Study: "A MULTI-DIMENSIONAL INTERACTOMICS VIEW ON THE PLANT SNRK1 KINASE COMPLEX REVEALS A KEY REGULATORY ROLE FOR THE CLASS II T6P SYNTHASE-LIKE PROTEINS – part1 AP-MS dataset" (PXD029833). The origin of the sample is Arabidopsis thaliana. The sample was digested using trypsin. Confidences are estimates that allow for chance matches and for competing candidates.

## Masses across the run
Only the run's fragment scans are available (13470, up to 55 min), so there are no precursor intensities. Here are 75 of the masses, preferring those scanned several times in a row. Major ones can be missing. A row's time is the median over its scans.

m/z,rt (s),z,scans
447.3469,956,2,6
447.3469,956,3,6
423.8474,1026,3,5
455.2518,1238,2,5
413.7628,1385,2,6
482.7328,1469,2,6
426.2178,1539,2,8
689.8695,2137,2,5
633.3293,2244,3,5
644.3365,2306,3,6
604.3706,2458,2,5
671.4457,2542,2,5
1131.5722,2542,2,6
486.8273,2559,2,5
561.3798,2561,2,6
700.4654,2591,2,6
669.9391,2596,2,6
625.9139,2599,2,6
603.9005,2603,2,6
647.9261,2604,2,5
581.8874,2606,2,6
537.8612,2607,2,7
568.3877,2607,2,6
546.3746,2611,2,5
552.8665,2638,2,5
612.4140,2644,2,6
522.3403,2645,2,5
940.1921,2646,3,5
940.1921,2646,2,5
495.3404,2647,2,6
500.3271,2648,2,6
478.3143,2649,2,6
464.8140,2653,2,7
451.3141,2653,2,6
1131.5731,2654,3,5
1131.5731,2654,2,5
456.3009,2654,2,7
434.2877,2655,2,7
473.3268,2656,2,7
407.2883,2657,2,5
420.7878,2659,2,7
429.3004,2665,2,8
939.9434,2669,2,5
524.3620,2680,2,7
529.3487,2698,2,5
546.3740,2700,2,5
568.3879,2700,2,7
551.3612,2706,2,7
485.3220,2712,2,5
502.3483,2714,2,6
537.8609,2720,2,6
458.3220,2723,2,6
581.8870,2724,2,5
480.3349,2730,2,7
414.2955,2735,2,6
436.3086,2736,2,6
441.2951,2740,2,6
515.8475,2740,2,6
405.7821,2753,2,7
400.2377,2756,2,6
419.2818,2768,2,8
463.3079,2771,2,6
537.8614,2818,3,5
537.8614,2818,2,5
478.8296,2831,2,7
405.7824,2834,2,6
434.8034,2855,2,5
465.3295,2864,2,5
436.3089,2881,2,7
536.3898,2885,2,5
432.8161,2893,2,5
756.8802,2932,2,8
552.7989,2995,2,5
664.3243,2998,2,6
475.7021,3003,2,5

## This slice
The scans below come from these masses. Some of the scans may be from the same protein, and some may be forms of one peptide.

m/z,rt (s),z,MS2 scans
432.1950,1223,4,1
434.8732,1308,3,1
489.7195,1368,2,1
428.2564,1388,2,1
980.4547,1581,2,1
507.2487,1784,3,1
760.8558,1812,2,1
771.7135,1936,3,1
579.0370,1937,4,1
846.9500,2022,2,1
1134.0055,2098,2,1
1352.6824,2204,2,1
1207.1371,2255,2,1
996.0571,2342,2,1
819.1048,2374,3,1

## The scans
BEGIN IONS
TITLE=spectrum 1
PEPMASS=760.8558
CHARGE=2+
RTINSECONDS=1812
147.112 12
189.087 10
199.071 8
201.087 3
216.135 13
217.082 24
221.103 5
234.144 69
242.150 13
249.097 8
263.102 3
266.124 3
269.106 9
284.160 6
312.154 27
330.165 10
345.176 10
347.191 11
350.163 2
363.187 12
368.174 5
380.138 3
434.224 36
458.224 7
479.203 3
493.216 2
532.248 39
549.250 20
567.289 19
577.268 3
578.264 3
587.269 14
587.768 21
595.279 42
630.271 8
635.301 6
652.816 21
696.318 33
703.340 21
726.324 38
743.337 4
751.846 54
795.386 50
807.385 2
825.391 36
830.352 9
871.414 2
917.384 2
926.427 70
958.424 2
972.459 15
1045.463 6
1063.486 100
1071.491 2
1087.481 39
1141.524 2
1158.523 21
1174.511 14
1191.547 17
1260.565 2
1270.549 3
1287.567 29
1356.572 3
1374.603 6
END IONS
Fragment annotation:
147.112  y1 +K
234.144  y2 +S
363.187  y3 +E
434.224  y4 +A
549.250  y5 +D
696.318  y6 +F
795.386  y7 +V
926.427  y8 +M
1063.486  y9 +H
532.248  y9(2+)
1191.547  y10 +Q
652.816  y11(2+) +L
703.340  y12(2+) +T
217.082  b2 +DT
330.165  b3 +L
458.224  b4 +Q
595.279  b5 +H
726.324  b6 +M
825.391  b7 +V
972.459  b8 +F
1087.481  b9 +D
1158.523  b10 +A
1287.567  b11 +E
1374.603  b12 +S
216.135  y2-H2O
345.176  y3-H2O
1174.511  y10-NH3
587.269  y10-H2O(2+)
587.768  y10-NH3(2+)
199.071  b2-H2O
312.154  b3-H2O
577.268  b5-H2O
807.385  b7-H2O
1270.549  b11-NH3
189.087  a2
567.289  a5
751.846  prec-H2O(2+)
201.087  AE internal
242.150  LQ internal
263.102  FD internal
266.124  QH internal
269.106  HM internal
368.174  HMV internal
Ranking:
* DTLQHMVFDAESK | high, 99%
Source protein: AT3G21215 protein (At3g21215, Q9ASW4)

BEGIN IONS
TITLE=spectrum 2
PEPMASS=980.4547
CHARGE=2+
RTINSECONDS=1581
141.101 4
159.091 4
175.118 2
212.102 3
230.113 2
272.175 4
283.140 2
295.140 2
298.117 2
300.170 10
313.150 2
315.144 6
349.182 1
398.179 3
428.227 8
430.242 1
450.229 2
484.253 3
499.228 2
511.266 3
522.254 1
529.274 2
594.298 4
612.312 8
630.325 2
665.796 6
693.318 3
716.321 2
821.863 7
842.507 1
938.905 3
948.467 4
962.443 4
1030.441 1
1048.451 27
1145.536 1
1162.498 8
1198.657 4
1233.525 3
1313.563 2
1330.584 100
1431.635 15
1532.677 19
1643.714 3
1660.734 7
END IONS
Fragment annotation:
175.118  y1 +R
349.182  y3 +SS
450.229  y4 +T
693.318  y6 +NE
1048.451  y9 +PEE
1162.498  y10 +N
1233.525  y11 +A
1330.584  y12 +P
665.796  y12(2+)
1431.635  y13 +T
716.321  y13(2+)
1532.677  y14 +T
1660.734  y15 +Q
300.170  b2 +IW
428.227  b3 +Q
529.274  b4 +T
630.325  b5 +T
1030.441  y9-H2O
1313.563  y12-NH3
1643.714  y15-NH3
821.863  y15-H2O(2+)
511.266  b4-H2O
612.312  b5-H2O
272.175  a2
212.102  NP internal
230.113  QT internal
283.140  PAN internal
315.144  WQ internal
159.091  imm W
Ranking:
* IWQTTPANPEENETSSR | high, 99%
Source protein: Serine-threonine kinase receptor-associated protein (At1g52730, Q9SSS7)

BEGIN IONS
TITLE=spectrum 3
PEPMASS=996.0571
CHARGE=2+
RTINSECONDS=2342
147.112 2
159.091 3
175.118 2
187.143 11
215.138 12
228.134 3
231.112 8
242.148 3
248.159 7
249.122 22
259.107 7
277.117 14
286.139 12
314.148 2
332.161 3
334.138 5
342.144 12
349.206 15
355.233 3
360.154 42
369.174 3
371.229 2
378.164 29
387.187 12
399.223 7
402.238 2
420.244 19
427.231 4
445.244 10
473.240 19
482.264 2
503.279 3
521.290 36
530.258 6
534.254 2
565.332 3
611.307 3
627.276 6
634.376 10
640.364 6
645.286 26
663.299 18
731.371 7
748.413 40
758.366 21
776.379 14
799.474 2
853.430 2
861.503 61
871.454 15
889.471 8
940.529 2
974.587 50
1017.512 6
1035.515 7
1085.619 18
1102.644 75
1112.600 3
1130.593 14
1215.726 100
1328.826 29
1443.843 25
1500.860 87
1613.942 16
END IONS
Fragment annotation:
147.112  y1 +K
248.159  y2 +T
349.206  y3 +T
420.244  y4 +A
521.290  y5 +T
634.376  y6 +I
748.413  y7 +N
861.503  y8 +L
974.587  y9 +I
1102.644  y10 +Q
1215.726  y11 +L
1443.843  y13 +DI
1500.860  y14 +G
1613.942  y15 +L
277.117  b2 +EF
378.164  b3 +T
663.299  b6 +LGD
776.379  b7 +I
889.471  b8 +L
1017.512  b9 +Q
1130.593  b10 +I
402.238  y4-H2O
503.279  y5-H2O
1085.619  y10-NH3
259.107  b2-H2O
360.154  b3-H2O
473.240  b4-H2O
530.258  b5-H2O
645.286  b6-H2O
758.366  b7-H2O
871.454  b8-H2O
1112.600  b10-H2O
249.122  a2
187.143  TL-CO internal
215.138  TL internal
228.134  LN internal
242.148  LQ internal
286.139  LGD internal
355.233  ILQ internal
387.187  TLGD internal
399.223  LGDI internal
Ranking:
* EFTLGDILQILNITATTK | high, 99%
Source protein: Endonuclease or glycosyl hydrolase (AN1_LOCUS16600, A0A654FJZ8)

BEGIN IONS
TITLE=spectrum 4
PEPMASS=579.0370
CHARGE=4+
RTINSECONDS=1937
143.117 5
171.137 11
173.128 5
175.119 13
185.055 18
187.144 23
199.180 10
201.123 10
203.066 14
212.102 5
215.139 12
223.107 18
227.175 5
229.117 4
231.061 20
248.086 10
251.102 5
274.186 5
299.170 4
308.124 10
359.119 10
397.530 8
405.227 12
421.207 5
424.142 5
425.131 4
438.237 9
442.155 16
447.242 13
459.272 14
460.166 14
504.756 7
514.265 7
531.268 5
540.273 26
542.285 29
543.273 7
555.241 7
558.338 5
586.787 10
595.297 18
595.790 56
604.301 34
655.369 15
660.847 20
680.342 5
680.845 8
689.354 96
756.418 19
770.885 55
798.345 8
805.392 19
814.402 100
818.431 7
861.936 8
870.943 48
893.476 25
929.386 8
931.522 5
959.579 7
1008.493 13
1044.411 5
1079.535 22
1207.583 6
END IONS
Fragment annotation:
175.119  y1 +R
274.186  y2 +V
405.227  y3 +M
542.285  y4 +H
655.369  y5 +I
756.418  y6 +T
893.476  y7 +H
447.242  y7(2+)
1008.493  y8 +D
504.756  y8(2+)
1079.535  y9 +A
540.273  y9(2+)
604.301  y10(2+) +Q
660.847  y11(2+) +L
689.354  y12(2+) +G
770.885  y13(2+) +Y
514.265  y13(3+)
814.402  y14(2+) +S
543.273  y14(3+)
870.943  y15(2+) +L
231.061  b2 +DD
359.119  b3 +Q
460.166  b4 +T
438.237  y7-H2O(2+)
531.268  y9-H2O(2+)
595.297  y10-H2O(2+)
595.790  y10-NH3(2+)
680.342  y12-H2O(2+)
680.845  y12-NH3(2+)
805.392  y14-H2O(2+)
861.936  y15-H2O(2+)
442.155  b4-H2O
555.241  b5-H2O
203.066  a2
173.128  LS-CO internal
187.144  TL-CO internal
199.180  LL-CO internal
201.123  LS internal
215.139  TL internal
223.107  SY-CO internal
227.175  LL internal
251.102  SY internal
299.170  GLQ internal
308.124  SYG internal
421.207  LSYG internal
Ranking:
* DDQTLLSYGLQADHTIHMVR | high, 99%
Source protein: Ubiquitin domain-containing protein DSK2b (DSK2B, Q9SII8)

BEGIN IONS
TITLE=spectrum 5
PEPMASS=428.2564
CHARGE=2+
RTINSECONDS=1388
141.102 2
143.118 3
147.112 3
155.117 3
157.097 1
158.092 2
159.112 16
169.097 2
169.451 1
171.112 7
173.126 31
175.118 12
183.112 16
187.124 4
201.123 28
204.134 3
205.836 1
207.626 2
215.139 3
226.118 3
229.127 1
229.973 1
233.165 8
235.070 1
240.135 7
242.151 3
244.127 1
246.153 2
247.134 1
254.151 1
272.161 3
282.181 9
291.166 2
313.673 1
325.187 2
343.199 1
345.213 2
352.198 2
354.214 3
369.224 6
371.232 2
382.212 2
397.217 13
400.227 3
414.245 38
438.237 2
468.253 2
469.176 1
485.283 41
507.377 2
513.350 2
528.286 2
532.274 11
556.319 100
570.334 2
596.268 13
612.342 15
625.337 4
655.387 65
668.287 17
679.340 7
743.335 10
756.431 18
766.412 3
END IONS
Fragment annotation:
175.118  y1 +R
246.153  y2 +A
414.245  y4 +PA
207.626  y4(2+)
485.283  y5 +A
556.319  y6 +A
655.387  y7 +V
756.431  y8 +T
201.123  b2 +VT
371.232  b4 +VA
158.092  y1-NH3
229.127  y2-NH3
397.217  y4-NH3
468.253  y5-NH3
183.112  b2-H2O
282.181  b3-H2O
173.126  a2
141.102  AP-CO internal
143.118  VA-CO internal
169.097  AP internal
171.112  VA internal
240.135  AAP internal
242.151  VAA internal
254.151  TVA-H2O internal
272.161  TVA internal
343.199  TVAA internal
Ranking:
* VTVAAPAAR | high, 99%
Source protein: UPF0235 protein At5g63440 (At5g63440, Q8GWQ6)

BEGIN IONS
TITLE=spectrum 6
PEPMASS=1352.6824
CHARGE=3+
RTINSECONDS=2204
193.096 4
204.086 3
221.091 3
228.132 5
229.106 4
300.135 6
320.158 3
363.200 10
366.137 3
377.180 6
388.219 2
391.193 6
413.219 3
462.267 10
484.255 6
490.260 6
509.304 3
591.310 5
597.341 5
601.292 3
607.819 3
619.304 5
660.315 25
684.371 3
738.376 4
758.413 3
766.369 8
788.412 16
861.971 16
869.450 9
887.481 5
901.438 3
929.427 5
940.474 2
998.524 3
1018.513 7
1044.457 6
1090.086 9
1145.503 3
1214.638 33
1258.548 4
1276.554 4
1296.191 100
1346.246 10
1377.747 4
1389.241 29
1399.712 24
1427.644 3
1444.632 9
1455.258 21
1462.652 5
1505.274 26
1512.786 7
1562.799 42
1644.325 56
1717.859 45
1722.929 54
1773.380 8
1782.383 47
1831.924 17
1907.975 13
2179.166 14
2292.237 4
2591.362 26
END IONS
Fragment annotation:
660.315  y6
788.412  y7 +K
887.481  y8 +V
1018.513  y9 +M
1214.638  y11 +PV
607.819  y11(2+)
1399.712  y13 +GQ
1512.786  y14 +L
1722.929  y16 +PL
861.971  y16(2+)
2179.166  y21
1090.086  y21(2+)
2292.237  y22 +I
2591.362  y25 +PMA
1296.191  y25(2+)
1389.241  y27(2+) +SV
1505.274  y29(2+) +TM
1562.799  y30(2+) +D
1644.325  y31(2+) +Y
1717.859  y32(2+) +F
1782.383  y33(2+) +E
1831.924  y34(2+) +V
228.132  b3 +GIG
391.193  b4 +Y
490.260  b5 +V
619.304  b6 +E
766.369  b7 +F
929.427  b8 +Y
1044.457  b9 +D
1145.503  b10 +T
1276.554  b11 +M
1462.652  b13 +SV
1773.380  y33-H2O(2+)
601.292  b6-H2O
1258.548  b11-H2O
1444.632  b13-H2O
363.200  a4
462.267  a5
591.310  a6
738.376  a7
901.438  a8
193.096  GY-CO internal
221.091  GY internal
300.135  PMA internal
320.158  GYV internal
413.219  PMAI internal
484.255  PMAIA internal
509.304  PLLGQ internal
597.341  PMAIAL internal
Ranking:
* GIGYVEFYDTMSVPMAIALSGQPLLGQPVMVKPSEAEK at M+3 | high, 99%
Source protein: Splicing factor, CC1-like protein (At2g16940, F4ILE1)

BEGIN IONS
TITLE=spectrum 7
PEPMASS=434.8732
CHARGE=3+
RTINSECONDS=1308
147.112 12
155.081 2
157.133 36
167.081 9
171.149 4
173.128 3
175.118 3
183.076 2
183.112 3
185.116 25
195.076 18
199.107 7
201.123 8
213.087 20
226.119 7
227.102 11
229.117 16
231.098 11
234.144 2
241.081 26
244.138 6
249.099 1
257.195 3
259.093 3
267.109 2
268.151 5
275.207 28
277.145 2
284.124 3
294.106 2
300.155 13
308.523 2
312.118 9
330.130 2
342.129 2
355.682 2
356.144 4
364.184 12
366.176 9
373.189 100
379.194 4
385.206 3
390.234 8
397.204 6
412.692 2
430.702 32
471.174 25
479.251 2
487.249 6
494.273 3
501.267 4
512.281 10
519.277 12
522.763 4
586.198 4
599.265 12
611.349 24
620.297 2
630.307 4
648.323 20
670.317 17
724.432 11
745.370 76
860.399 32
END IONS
Fragment annotation:
147.112  y1 +K
275.207  y2 +K
390.234  y3 +D
519.277  y4 +E
648.323  y5 +E
745.370  y6 +P
373.189  y6(2+)
860.399  y7 +D
430.702  y7(2+)
487.249  y8(2+) +I
522.763  y9(2+) +A
259.093  b2 +EE
330.130  b3 +A
257.195  y2-H2O
501.267  y4-H2O
630.307  y5-H2O
364.184  y6-H2O(2+)
241.081  b2-H2O
312.118  b3-H2O
231.098  a2
199.107  PE-CO internal
201.123  ID-CO internal
213.087  DP internal
227.102  PE internal
229.117  ID internal
300.155  AID internal
342.129  DPE internal
356.144  PEE internal
471.174  DPEE internal
599.265  PEEDK internal
Ranking:
* EEAIDPEEDKK | high, 99%
Source protein: Splicing factor Cactin (CTN, F4I2J8)

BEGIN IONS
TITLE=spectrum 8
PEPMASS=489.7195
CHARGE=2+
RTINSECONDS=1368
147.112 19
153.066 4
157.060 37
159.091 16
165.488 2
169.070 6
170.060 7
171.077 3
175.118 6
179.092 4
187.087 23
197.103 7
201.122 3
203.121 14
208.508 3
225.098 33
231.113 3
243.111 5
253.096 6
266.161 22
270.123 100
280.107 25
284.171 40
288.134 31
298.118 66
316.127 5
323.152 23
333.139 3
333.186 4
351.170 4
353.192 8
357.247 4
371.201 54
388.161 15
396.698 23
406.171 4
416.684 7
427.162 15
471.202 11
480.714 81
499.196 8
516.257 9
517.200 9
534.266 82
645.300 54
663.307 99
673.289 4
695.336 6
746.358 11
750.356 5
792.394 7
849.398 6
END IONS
Fragment annotation:
147.112  y1 +K
284.171  y2 +H
371.201  y3 +S
534.266  y4 +Y
663.307  y5 +E
316.127  b2 +EW
266.161  y2-H2O
353.192  y3-H2O
516.257  y4-H2O
645.300  y5-H2O
323.152  y5-H2O(2+)
416.684  y6-NH3(2+)
298.118  b2-H2O
427.162  b3-H2O
288.134  a2
480.714  prec-H2O(2+)
197.103  SH-CO internal
225.098  SH internal
388.161  YSH internal
517.200  EYSH internal
159.091  imm W
Ranking:
* EWEYSHK | high, 99%
Source protein: Splicing factor Cactin (CTN, F4I2J8)

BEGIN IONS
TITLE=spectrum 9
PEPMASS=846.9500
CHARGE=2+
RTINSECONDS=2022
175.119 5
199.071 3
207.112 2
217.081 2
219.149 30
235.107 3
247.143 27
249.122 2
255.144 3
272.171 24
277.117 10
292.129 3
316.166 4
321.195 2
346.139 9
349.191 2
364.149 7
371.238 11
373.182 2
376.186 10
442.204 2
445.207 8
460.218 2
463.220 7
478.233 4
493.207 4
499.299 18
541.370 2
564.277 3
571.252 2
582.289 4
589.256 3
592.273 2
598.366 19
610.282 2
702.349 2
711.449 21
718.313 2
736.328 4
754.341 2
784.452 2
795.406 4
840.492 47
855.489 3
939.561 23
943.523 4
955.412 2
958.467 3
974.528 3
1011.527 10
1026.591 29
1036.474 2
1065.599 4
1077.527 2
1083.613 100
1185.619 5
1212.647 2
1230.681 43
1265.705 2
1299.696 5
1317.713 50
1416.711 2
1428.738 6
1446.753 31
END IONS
Fragment annotation:
175.119  y1 +R
272.171  y2 +P
371.238  y3 +V
499.299  y4 +Q
598.366  y5 +V
711.449  y6 +L
840.492  y7 +E
939.561  y8 +V
1026.591  y9 +S
1083.613  y10 +G
1230.681  y11 +F
1317.713  y12 +S
1446.753  y13 +E
247.143  b2 +VF
376.186  b3 +E
463.220  b4 +S
610.282  b5 +F
754.341  b7 +GS
255.144  y2-NH3
1065.599  y10-H2O
1299.696  y12-H2O
1428.738  y13-H2O
445.207  b4-H2O
592.273  b5-H2O
736.328  b7-H2O
1077.527  b10-H2O
219.149  a2
582.289  a5
199.071  ES-H2O internal
207.112  SF-CO internal
217.081  ES internal
235.107  SF internal
249.122  FE-CO internal
277.117  FE internal
292.129  SFG internal
346.139  FES-H2O internal
364.149  FES internal
Ranking:
* VFESFGSVELVQVPR | high, 99%
Source protein: Splicing factor, CC1-like protein (At2g16940, F4ILE1)

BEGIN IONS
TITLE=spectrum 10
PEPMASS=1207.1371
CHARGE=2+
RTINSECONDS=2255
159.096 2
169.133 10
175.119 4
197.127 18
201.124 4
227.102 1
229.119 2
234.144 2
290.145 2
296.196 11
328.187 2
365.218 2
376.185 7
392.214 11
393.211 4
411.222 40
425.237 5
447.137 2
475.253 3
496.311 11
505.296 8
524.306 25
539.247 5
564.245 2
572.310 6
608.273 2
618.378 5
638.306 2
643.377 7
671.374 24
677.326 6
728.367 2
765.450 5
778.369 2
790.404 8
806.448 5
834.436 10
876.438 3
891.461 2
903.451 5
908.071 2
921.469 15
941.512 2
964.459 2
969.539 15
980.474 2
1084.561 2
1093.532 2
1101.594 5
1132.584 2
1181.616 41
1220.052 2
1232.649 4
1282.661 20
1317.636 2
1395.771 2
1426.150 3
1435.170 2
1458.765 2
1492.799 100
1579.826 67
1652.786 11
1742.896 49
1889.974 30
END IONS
Fragment annotation:
234.144  y2 +SK
392.214  y4 +SA
505.296  y5 +I
618.378  y6 +L
765.450  y7 +F
969.539  y9 +GF
1084.561  y10 +D
1181.616  y11 +P
1282.661  y12 +T
1492.799  y14 +PI
1579.826  y15 +S
1742.896  y16 +Y
1889.974  y17 +F
197.127  b2 +PV
296.196  b3 +V
411.222  b4 +D
524.306  b5 +L
671.374  b6 +F
834.436  b7 +Y
921.469  b8 +S
1232.649  b11 +PIT
393.211  b4-H2O
903.451  b8-H2O
169.133  a2
496.311  a5
643.377  a6
201.124  IS internal
229.119  DL internal
328.187  VDL internal
376.185  DLF internal
475.253  VDLF internal
539.247  DLFY internal
564.245  PDGFF internal
677.326  PDGFFL internal
Ranking:
* PVVDLFYSPITPDGFFLISASK | high, 99%
Source protein: Serine-threonine kinase receptor-associated protein (At1g52730, Q9SSS7)

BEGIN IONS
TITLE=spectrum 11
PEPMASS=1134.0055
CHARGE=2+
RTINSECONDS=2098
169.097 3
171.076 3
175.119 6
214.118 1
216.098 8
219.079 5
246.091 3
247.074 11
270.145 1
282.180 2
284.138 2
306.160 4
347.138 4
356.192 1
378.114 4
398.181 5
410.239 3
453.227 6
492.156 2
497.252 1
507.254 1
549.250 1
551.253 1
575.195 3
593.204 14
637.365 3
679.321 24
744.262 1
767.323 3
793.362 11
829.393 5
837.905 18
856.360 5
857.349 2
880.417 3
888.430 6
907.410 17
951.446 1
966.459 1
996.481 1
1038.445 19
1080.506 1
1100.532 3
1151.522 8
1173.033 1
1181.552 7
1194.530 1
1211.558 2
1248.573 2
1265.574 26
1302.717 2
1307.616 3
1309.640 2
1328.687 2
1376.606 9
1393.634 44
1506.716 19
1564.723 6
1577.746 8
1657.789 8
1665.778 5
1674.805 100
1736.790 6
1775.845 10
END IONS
Fragment annotation:
175.119  y1 +R
306.160  y2 +M
453.227  y3 +F
679.321  y5 +PE
793.362  y6 +N
907.410  y7 +N
1038.445  y8 +M
1151.522  y9 +L
1265.574  y10 +N
1393.634  y11 +Q
1506.716  y12 +I
1577.746  y13 +A
1674.805  y14 +P
837.905  y14(2+)
1775.845  y15 +T
888.430  y15(2+)
247.074  b2 +DM
378.114  b3 +M
492.156  b4 +N
593.204  b5 +T
1376.606  y11-NH3
1657.789  y14-NH3
829.393  y14-NH3(2+)
575.195  b5-H2O
744.262  b7-NH3
856.360  b8-H2O
857.349  b8-NH3
1211.558  b11-H2O
219.079  a2
169.097  PA internal
216.098  NT internal
246.091  MN internal
270.145  TPA internal
282.180  PAI internal
347.138  MNT internal
356.192  IQN internal
410.239  PAIQ internal
637.365  PAIQNL internal
Ranking:
* DMMNTPAIQNLMNNPEFMR | high, 99%
Source protein: Ubiquitin domain-containing protein DSK2b (DSK2B, Q9SII8)

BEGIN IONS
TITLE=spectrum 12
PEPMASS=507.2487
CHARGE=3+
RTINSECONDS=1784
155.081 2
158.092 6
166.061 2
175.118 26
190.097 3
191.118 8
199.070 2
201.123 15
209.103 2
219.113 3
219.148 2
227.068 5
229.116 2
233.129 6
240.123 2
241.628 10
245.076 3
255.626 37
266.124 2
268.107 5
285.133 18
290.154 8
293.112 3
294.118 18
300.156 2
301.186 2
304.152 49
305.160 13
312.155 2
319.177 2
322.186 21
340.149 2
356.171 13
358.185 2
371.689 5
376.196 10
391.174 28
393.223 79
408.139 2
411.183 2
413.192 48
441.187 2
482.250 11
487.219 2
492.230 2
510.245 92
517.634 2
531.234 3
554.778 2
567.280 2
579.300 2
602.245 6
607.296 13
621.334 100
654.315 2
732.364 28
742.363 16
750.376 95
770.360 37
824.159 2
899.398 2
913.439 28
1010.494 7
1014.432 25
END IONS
Fragment annotation:
175.118  y1 +R
322.186  y2 +F
393.223  y3 +A
621.334  y5 +DI
750.376  y6 +E
913.439  y7 +Y
1010.494  y8 +P
285.133  b2 +FH
356.171  b3 +A
413.192  b4 +G
510.245  b5 +P
255.626  b5(2+)
607.296  b6 +P
304.152  b6(2+)
770.360  b7 +Y
899.398  b8 +E
1014.432  b9 +D
158.092  y1-NH3
305.160  y2-NH3
376.196  y3-NH3
732.364  y6-H2O
492.230  b5-H2O
482.250  a5
579.300  a6
742.363  a7
155.081  GP internal
191.118  AF-CO internal
201.123  DI-CO internal
209.103  HA internal
219.113  AF internal
229.116  DI internal
245.076  ED internal
266.124  HAG internal
293.112  YE internal
300.156  DIA internal
408.139  YED internal
487.219  PPYE internal
602.245  PPYED internal
Ranking:
* FHAGPPYEDIAFR | high, 99%
Source protein: Splicing factor Cactin (CTN, F4I2J8)

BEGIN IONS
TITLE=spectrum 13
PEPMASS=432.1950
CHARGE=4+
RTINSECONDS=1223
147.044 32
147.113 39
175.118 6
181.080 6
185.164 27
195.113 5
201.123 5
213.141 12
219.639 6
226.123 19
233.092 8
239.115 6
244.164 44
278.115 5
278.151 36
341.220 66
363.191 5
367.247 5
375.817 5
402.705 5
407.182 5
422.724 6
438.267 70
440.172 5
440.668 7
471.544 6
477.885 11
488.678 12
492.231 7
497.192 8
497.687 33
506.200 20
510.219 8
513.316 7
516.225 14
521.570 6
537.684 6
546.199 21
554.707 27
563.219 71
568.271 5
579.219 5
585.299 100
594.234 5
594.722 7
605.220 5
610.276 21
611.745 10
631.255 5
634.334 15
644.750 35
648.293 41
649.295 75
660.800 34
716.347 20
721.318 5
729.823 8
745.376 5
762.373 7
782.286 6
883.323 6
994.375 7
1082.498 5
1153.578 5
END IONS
Fragment annotation:
147.113  y1 +K
244.164  y2 +P
341.220  y3 +P
438.267  y4 +P
219.639  y4(2+)
402.705  y7(2+) +HDN
1082.498  y9 +YD
610.276  y10(2+) +H
407.182  y10(3+)
660.800  y11(2+) +T
521.570  y13(3+) +NQ
278.115  b2 +YN
644.750  b10(2+)
579.219  b9-NH3(2+)
Ranking:
* YNQTHYDHDNPPPK | high, 99%
Source protein: Splicing factor Cactin (CTN, F4I2J8)

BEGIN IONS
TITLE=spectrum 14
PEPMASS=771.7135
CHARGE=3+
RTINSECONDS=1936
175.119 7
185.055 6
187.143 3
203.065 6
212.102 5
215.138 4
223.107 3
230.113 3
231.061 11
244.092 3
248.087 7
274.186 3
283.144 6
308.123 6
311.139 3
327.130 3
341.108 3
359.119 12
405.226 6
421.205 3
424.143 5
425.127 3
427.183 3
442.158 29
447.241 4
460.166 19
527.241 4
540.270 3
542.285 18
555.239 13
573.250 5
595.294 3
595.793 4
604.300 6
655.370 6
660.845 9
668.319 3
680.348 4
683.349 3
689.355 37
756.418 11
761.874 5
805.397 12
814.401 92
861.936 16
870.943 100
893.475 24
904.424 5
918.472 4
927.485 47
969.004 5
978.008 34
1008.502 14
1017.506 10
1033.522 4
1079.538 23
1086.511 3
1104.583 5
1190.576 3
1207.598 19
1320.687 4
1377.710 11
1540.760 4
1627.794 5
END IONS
Same neutral mass as scan 4, at another charge and at about the same time. The peaks in common include that scan's y8, y9, y9(2+), y10(2+), y11(2+), y12(2+), y14(2+) and y15(2+).
Fragment annotation:
175.119  y1 +R
274.186  y2 +V
405.226  y3 +M
542.285  y4 +H
655.370  y5 +I
756.418  y6 +T
893.475  y7 +H
447.241  y7(2+)
1008.502  y8 +D
1079.538  y9 +A
540.270  y9(2+)
1207.598  y10 +Q
604.300  y10(2+)
1320.687  y11 +L
660.845  y11(2+)
1377.710  y12 +G
689.355  y12(2+)
1540.760  y13 +Y
1627.794  y14 +S
814.401  y14(2+)
870.943  y15(2+) +L
927.485  y16(2+) +L
978.008  y17(2+) +T
231.061  b2 +DD
359.119  b3 +Q
460.166  b4 +T
573.250  b5 +L
1190.576  y10-NH3
595.294  y10-H2O(2+)
595.793  y10-NH3(2+)
680.348  y12-H2O(2+)
761.874  y13-H2O(2+)
805.397  y14-H2O(2+)
861.936  y15-H2O(2+)
918.472  y16-H2O(2+)
969.004  y17-H2O(2+)
1033.522  y18-NH3(2+)
341.108  b3-H2O
442.158  b4-H2O
555.239  b5-H2O
668.319  b6-H2O
203.065  a2
187.143  TL-CO internal
212.102  QT-H2O internal
215.138  TL internal
230.113  QT internal
244.092  DQ internal
308.123  SYG internal
421.205  LSYG internal
Ranking:
* DDQTLLSYGLQADHTIHMVR | high, 99%
Source protein: Ubiquitin domain-containing protein DSK2b (DSK2B, Q9SII8)

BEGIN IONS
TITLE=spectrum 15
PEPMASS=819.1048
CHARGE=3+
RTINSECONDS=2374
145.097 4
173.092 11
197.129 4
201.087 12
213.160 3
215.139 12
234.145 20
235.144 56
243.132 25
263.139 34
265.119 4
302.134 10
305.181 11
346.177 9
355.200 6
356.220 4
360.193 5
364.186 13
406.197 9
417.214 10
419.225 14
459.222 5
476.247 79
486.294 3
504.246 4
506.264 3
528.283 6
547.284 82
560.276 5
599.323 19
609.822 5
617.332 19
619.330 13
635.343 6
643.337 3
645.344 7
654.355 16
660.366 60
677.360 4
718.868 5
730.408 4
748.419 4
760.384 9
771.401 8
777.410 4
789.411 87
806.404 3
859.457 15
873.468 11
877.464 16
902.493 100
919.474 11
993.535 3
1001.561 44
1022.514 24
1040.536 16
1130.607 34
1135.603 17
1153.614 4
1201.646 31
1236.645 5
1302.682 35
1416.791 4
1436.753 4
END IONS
Fragment annotation:
234.145  y2 +SK
305.181  y3 +A
419.225  y4 +N
476.247  y5 +G
547.284  y6 +A
660.366  y7 +L
789.411  y8 +E
902.493  y9 +L
1001.561  y10 +V
1130.607  y11 +E
1201.646  y12 +A
1302.682  y13 +T
263.139  b2 +VY
364.186  b3 +T
635.343  b6 +ASI
748.419  b7 +L
877.464  b8 +E
1040.536  b9 +Y
1153.614  b10 +L
459.222  y5-NH3
643.337  y7-NH3
771.401  y8-H2O
346.177  b3-H2O
417.214  b4-H2O
504.246  b5-H2O
617.332  b6-H2O
730.408  b7-H2O
859.457  b8-H2O
1022.514  b9-H2O
1135.603  b10-H2O
1236.645  b11-H2O
235.144  a2
145.097  TA-CO internal
173.092  TA internal
197.129  LT-H2O internal
201.087  AE internal
213.160  VL internal
215.139  LT internal
243.132  LE internal
265.119  YT internal
302.134  TAE internal
356.220  ILE internal
406.197  LEY internal
Ranking:
* VYTASILEYLTAEVLELAGNASK | high, 99%
Source protein: Histone H2A variant 1 (H2AV, O23628) (or a close relative)

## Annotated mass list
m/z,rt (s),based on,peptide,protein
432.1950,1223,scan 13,YNQTHYDHDNPPPK,CTN
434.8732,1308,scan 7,EEAIDPEEDKK,CTN
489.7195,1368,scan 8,EWEYSHK,CTN
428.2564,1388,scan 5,VTVAAPAAR,At5g63440
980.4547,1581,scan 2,IWQTTPANPEENETSSR,Serine-threonine kinase receptor-associated protein (Q9SSS7)
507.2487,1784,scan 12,FHAGPPYEDIAFR,CTN
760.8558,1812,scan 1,DTLQHMVFDAESK,AT3G21215 protein (Q9ASW4)
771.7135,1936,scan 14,DDQTLLSYGLQADHTIHMVR,DSK2B
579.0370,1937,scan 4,DDQTLLSYGLQADHTIHMVR,DSK2B
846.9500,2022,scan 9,VFESFGSVELVQVPR,"Splicing factor, CC1-like protein (F4ILE1)"
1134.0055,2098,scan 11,DMMNTPAIQNLMNNPEFMR,DSK2B
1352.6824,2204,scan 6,GIGYVEFYDTMSVPMAIALSGQPLLGQPVMVKPSEAEK at M+3,"Splicing factor, CC1-like protein (F4ILE1)"
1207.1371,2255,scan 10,PVVDLFYSPITPDGFFLISASK,Serine-threonine kinase receptor-associated protein (Q9SSS7)
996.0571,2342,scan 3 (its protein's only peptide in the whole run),EFTLGDILQILNITATTK,Endonuclease or glycosyl hydrolase (A0A654FJZ8) (rests on one peptide)
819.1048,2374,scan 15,VYTASILEYLTAEVLELAGNASK,H2AV (or a close relative)

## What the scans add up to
- Scans 2 and 10: 2 peptides of Serine-threonine kinase receptor-associated protein (At1g52730, Q9SSS7). These scans cover residues 18-39 and 296-312 of its 343 residues.
- Scans 4, 11 and 14: 2 peptides of Ubiquitin domain-containing protein DSK2b (DSK2B, Q9SII8). These scans cover residues 69-88 and 173-191 of its 551 residues.
- Scans 6 and 9: 2 peptides of Splicing factor, CC1-like protein (At2g16940, F4ILE1). These scans cover residues 273-310 and 353-367 of its 610 residues.
- Scans 7, 8, 12 and 13: 4 peptides of Splicing factor Cactin (CTN, F4I2J8). These scans cover residues 517-527, 616-629, 668-680 and 685-691 of its 716 residues.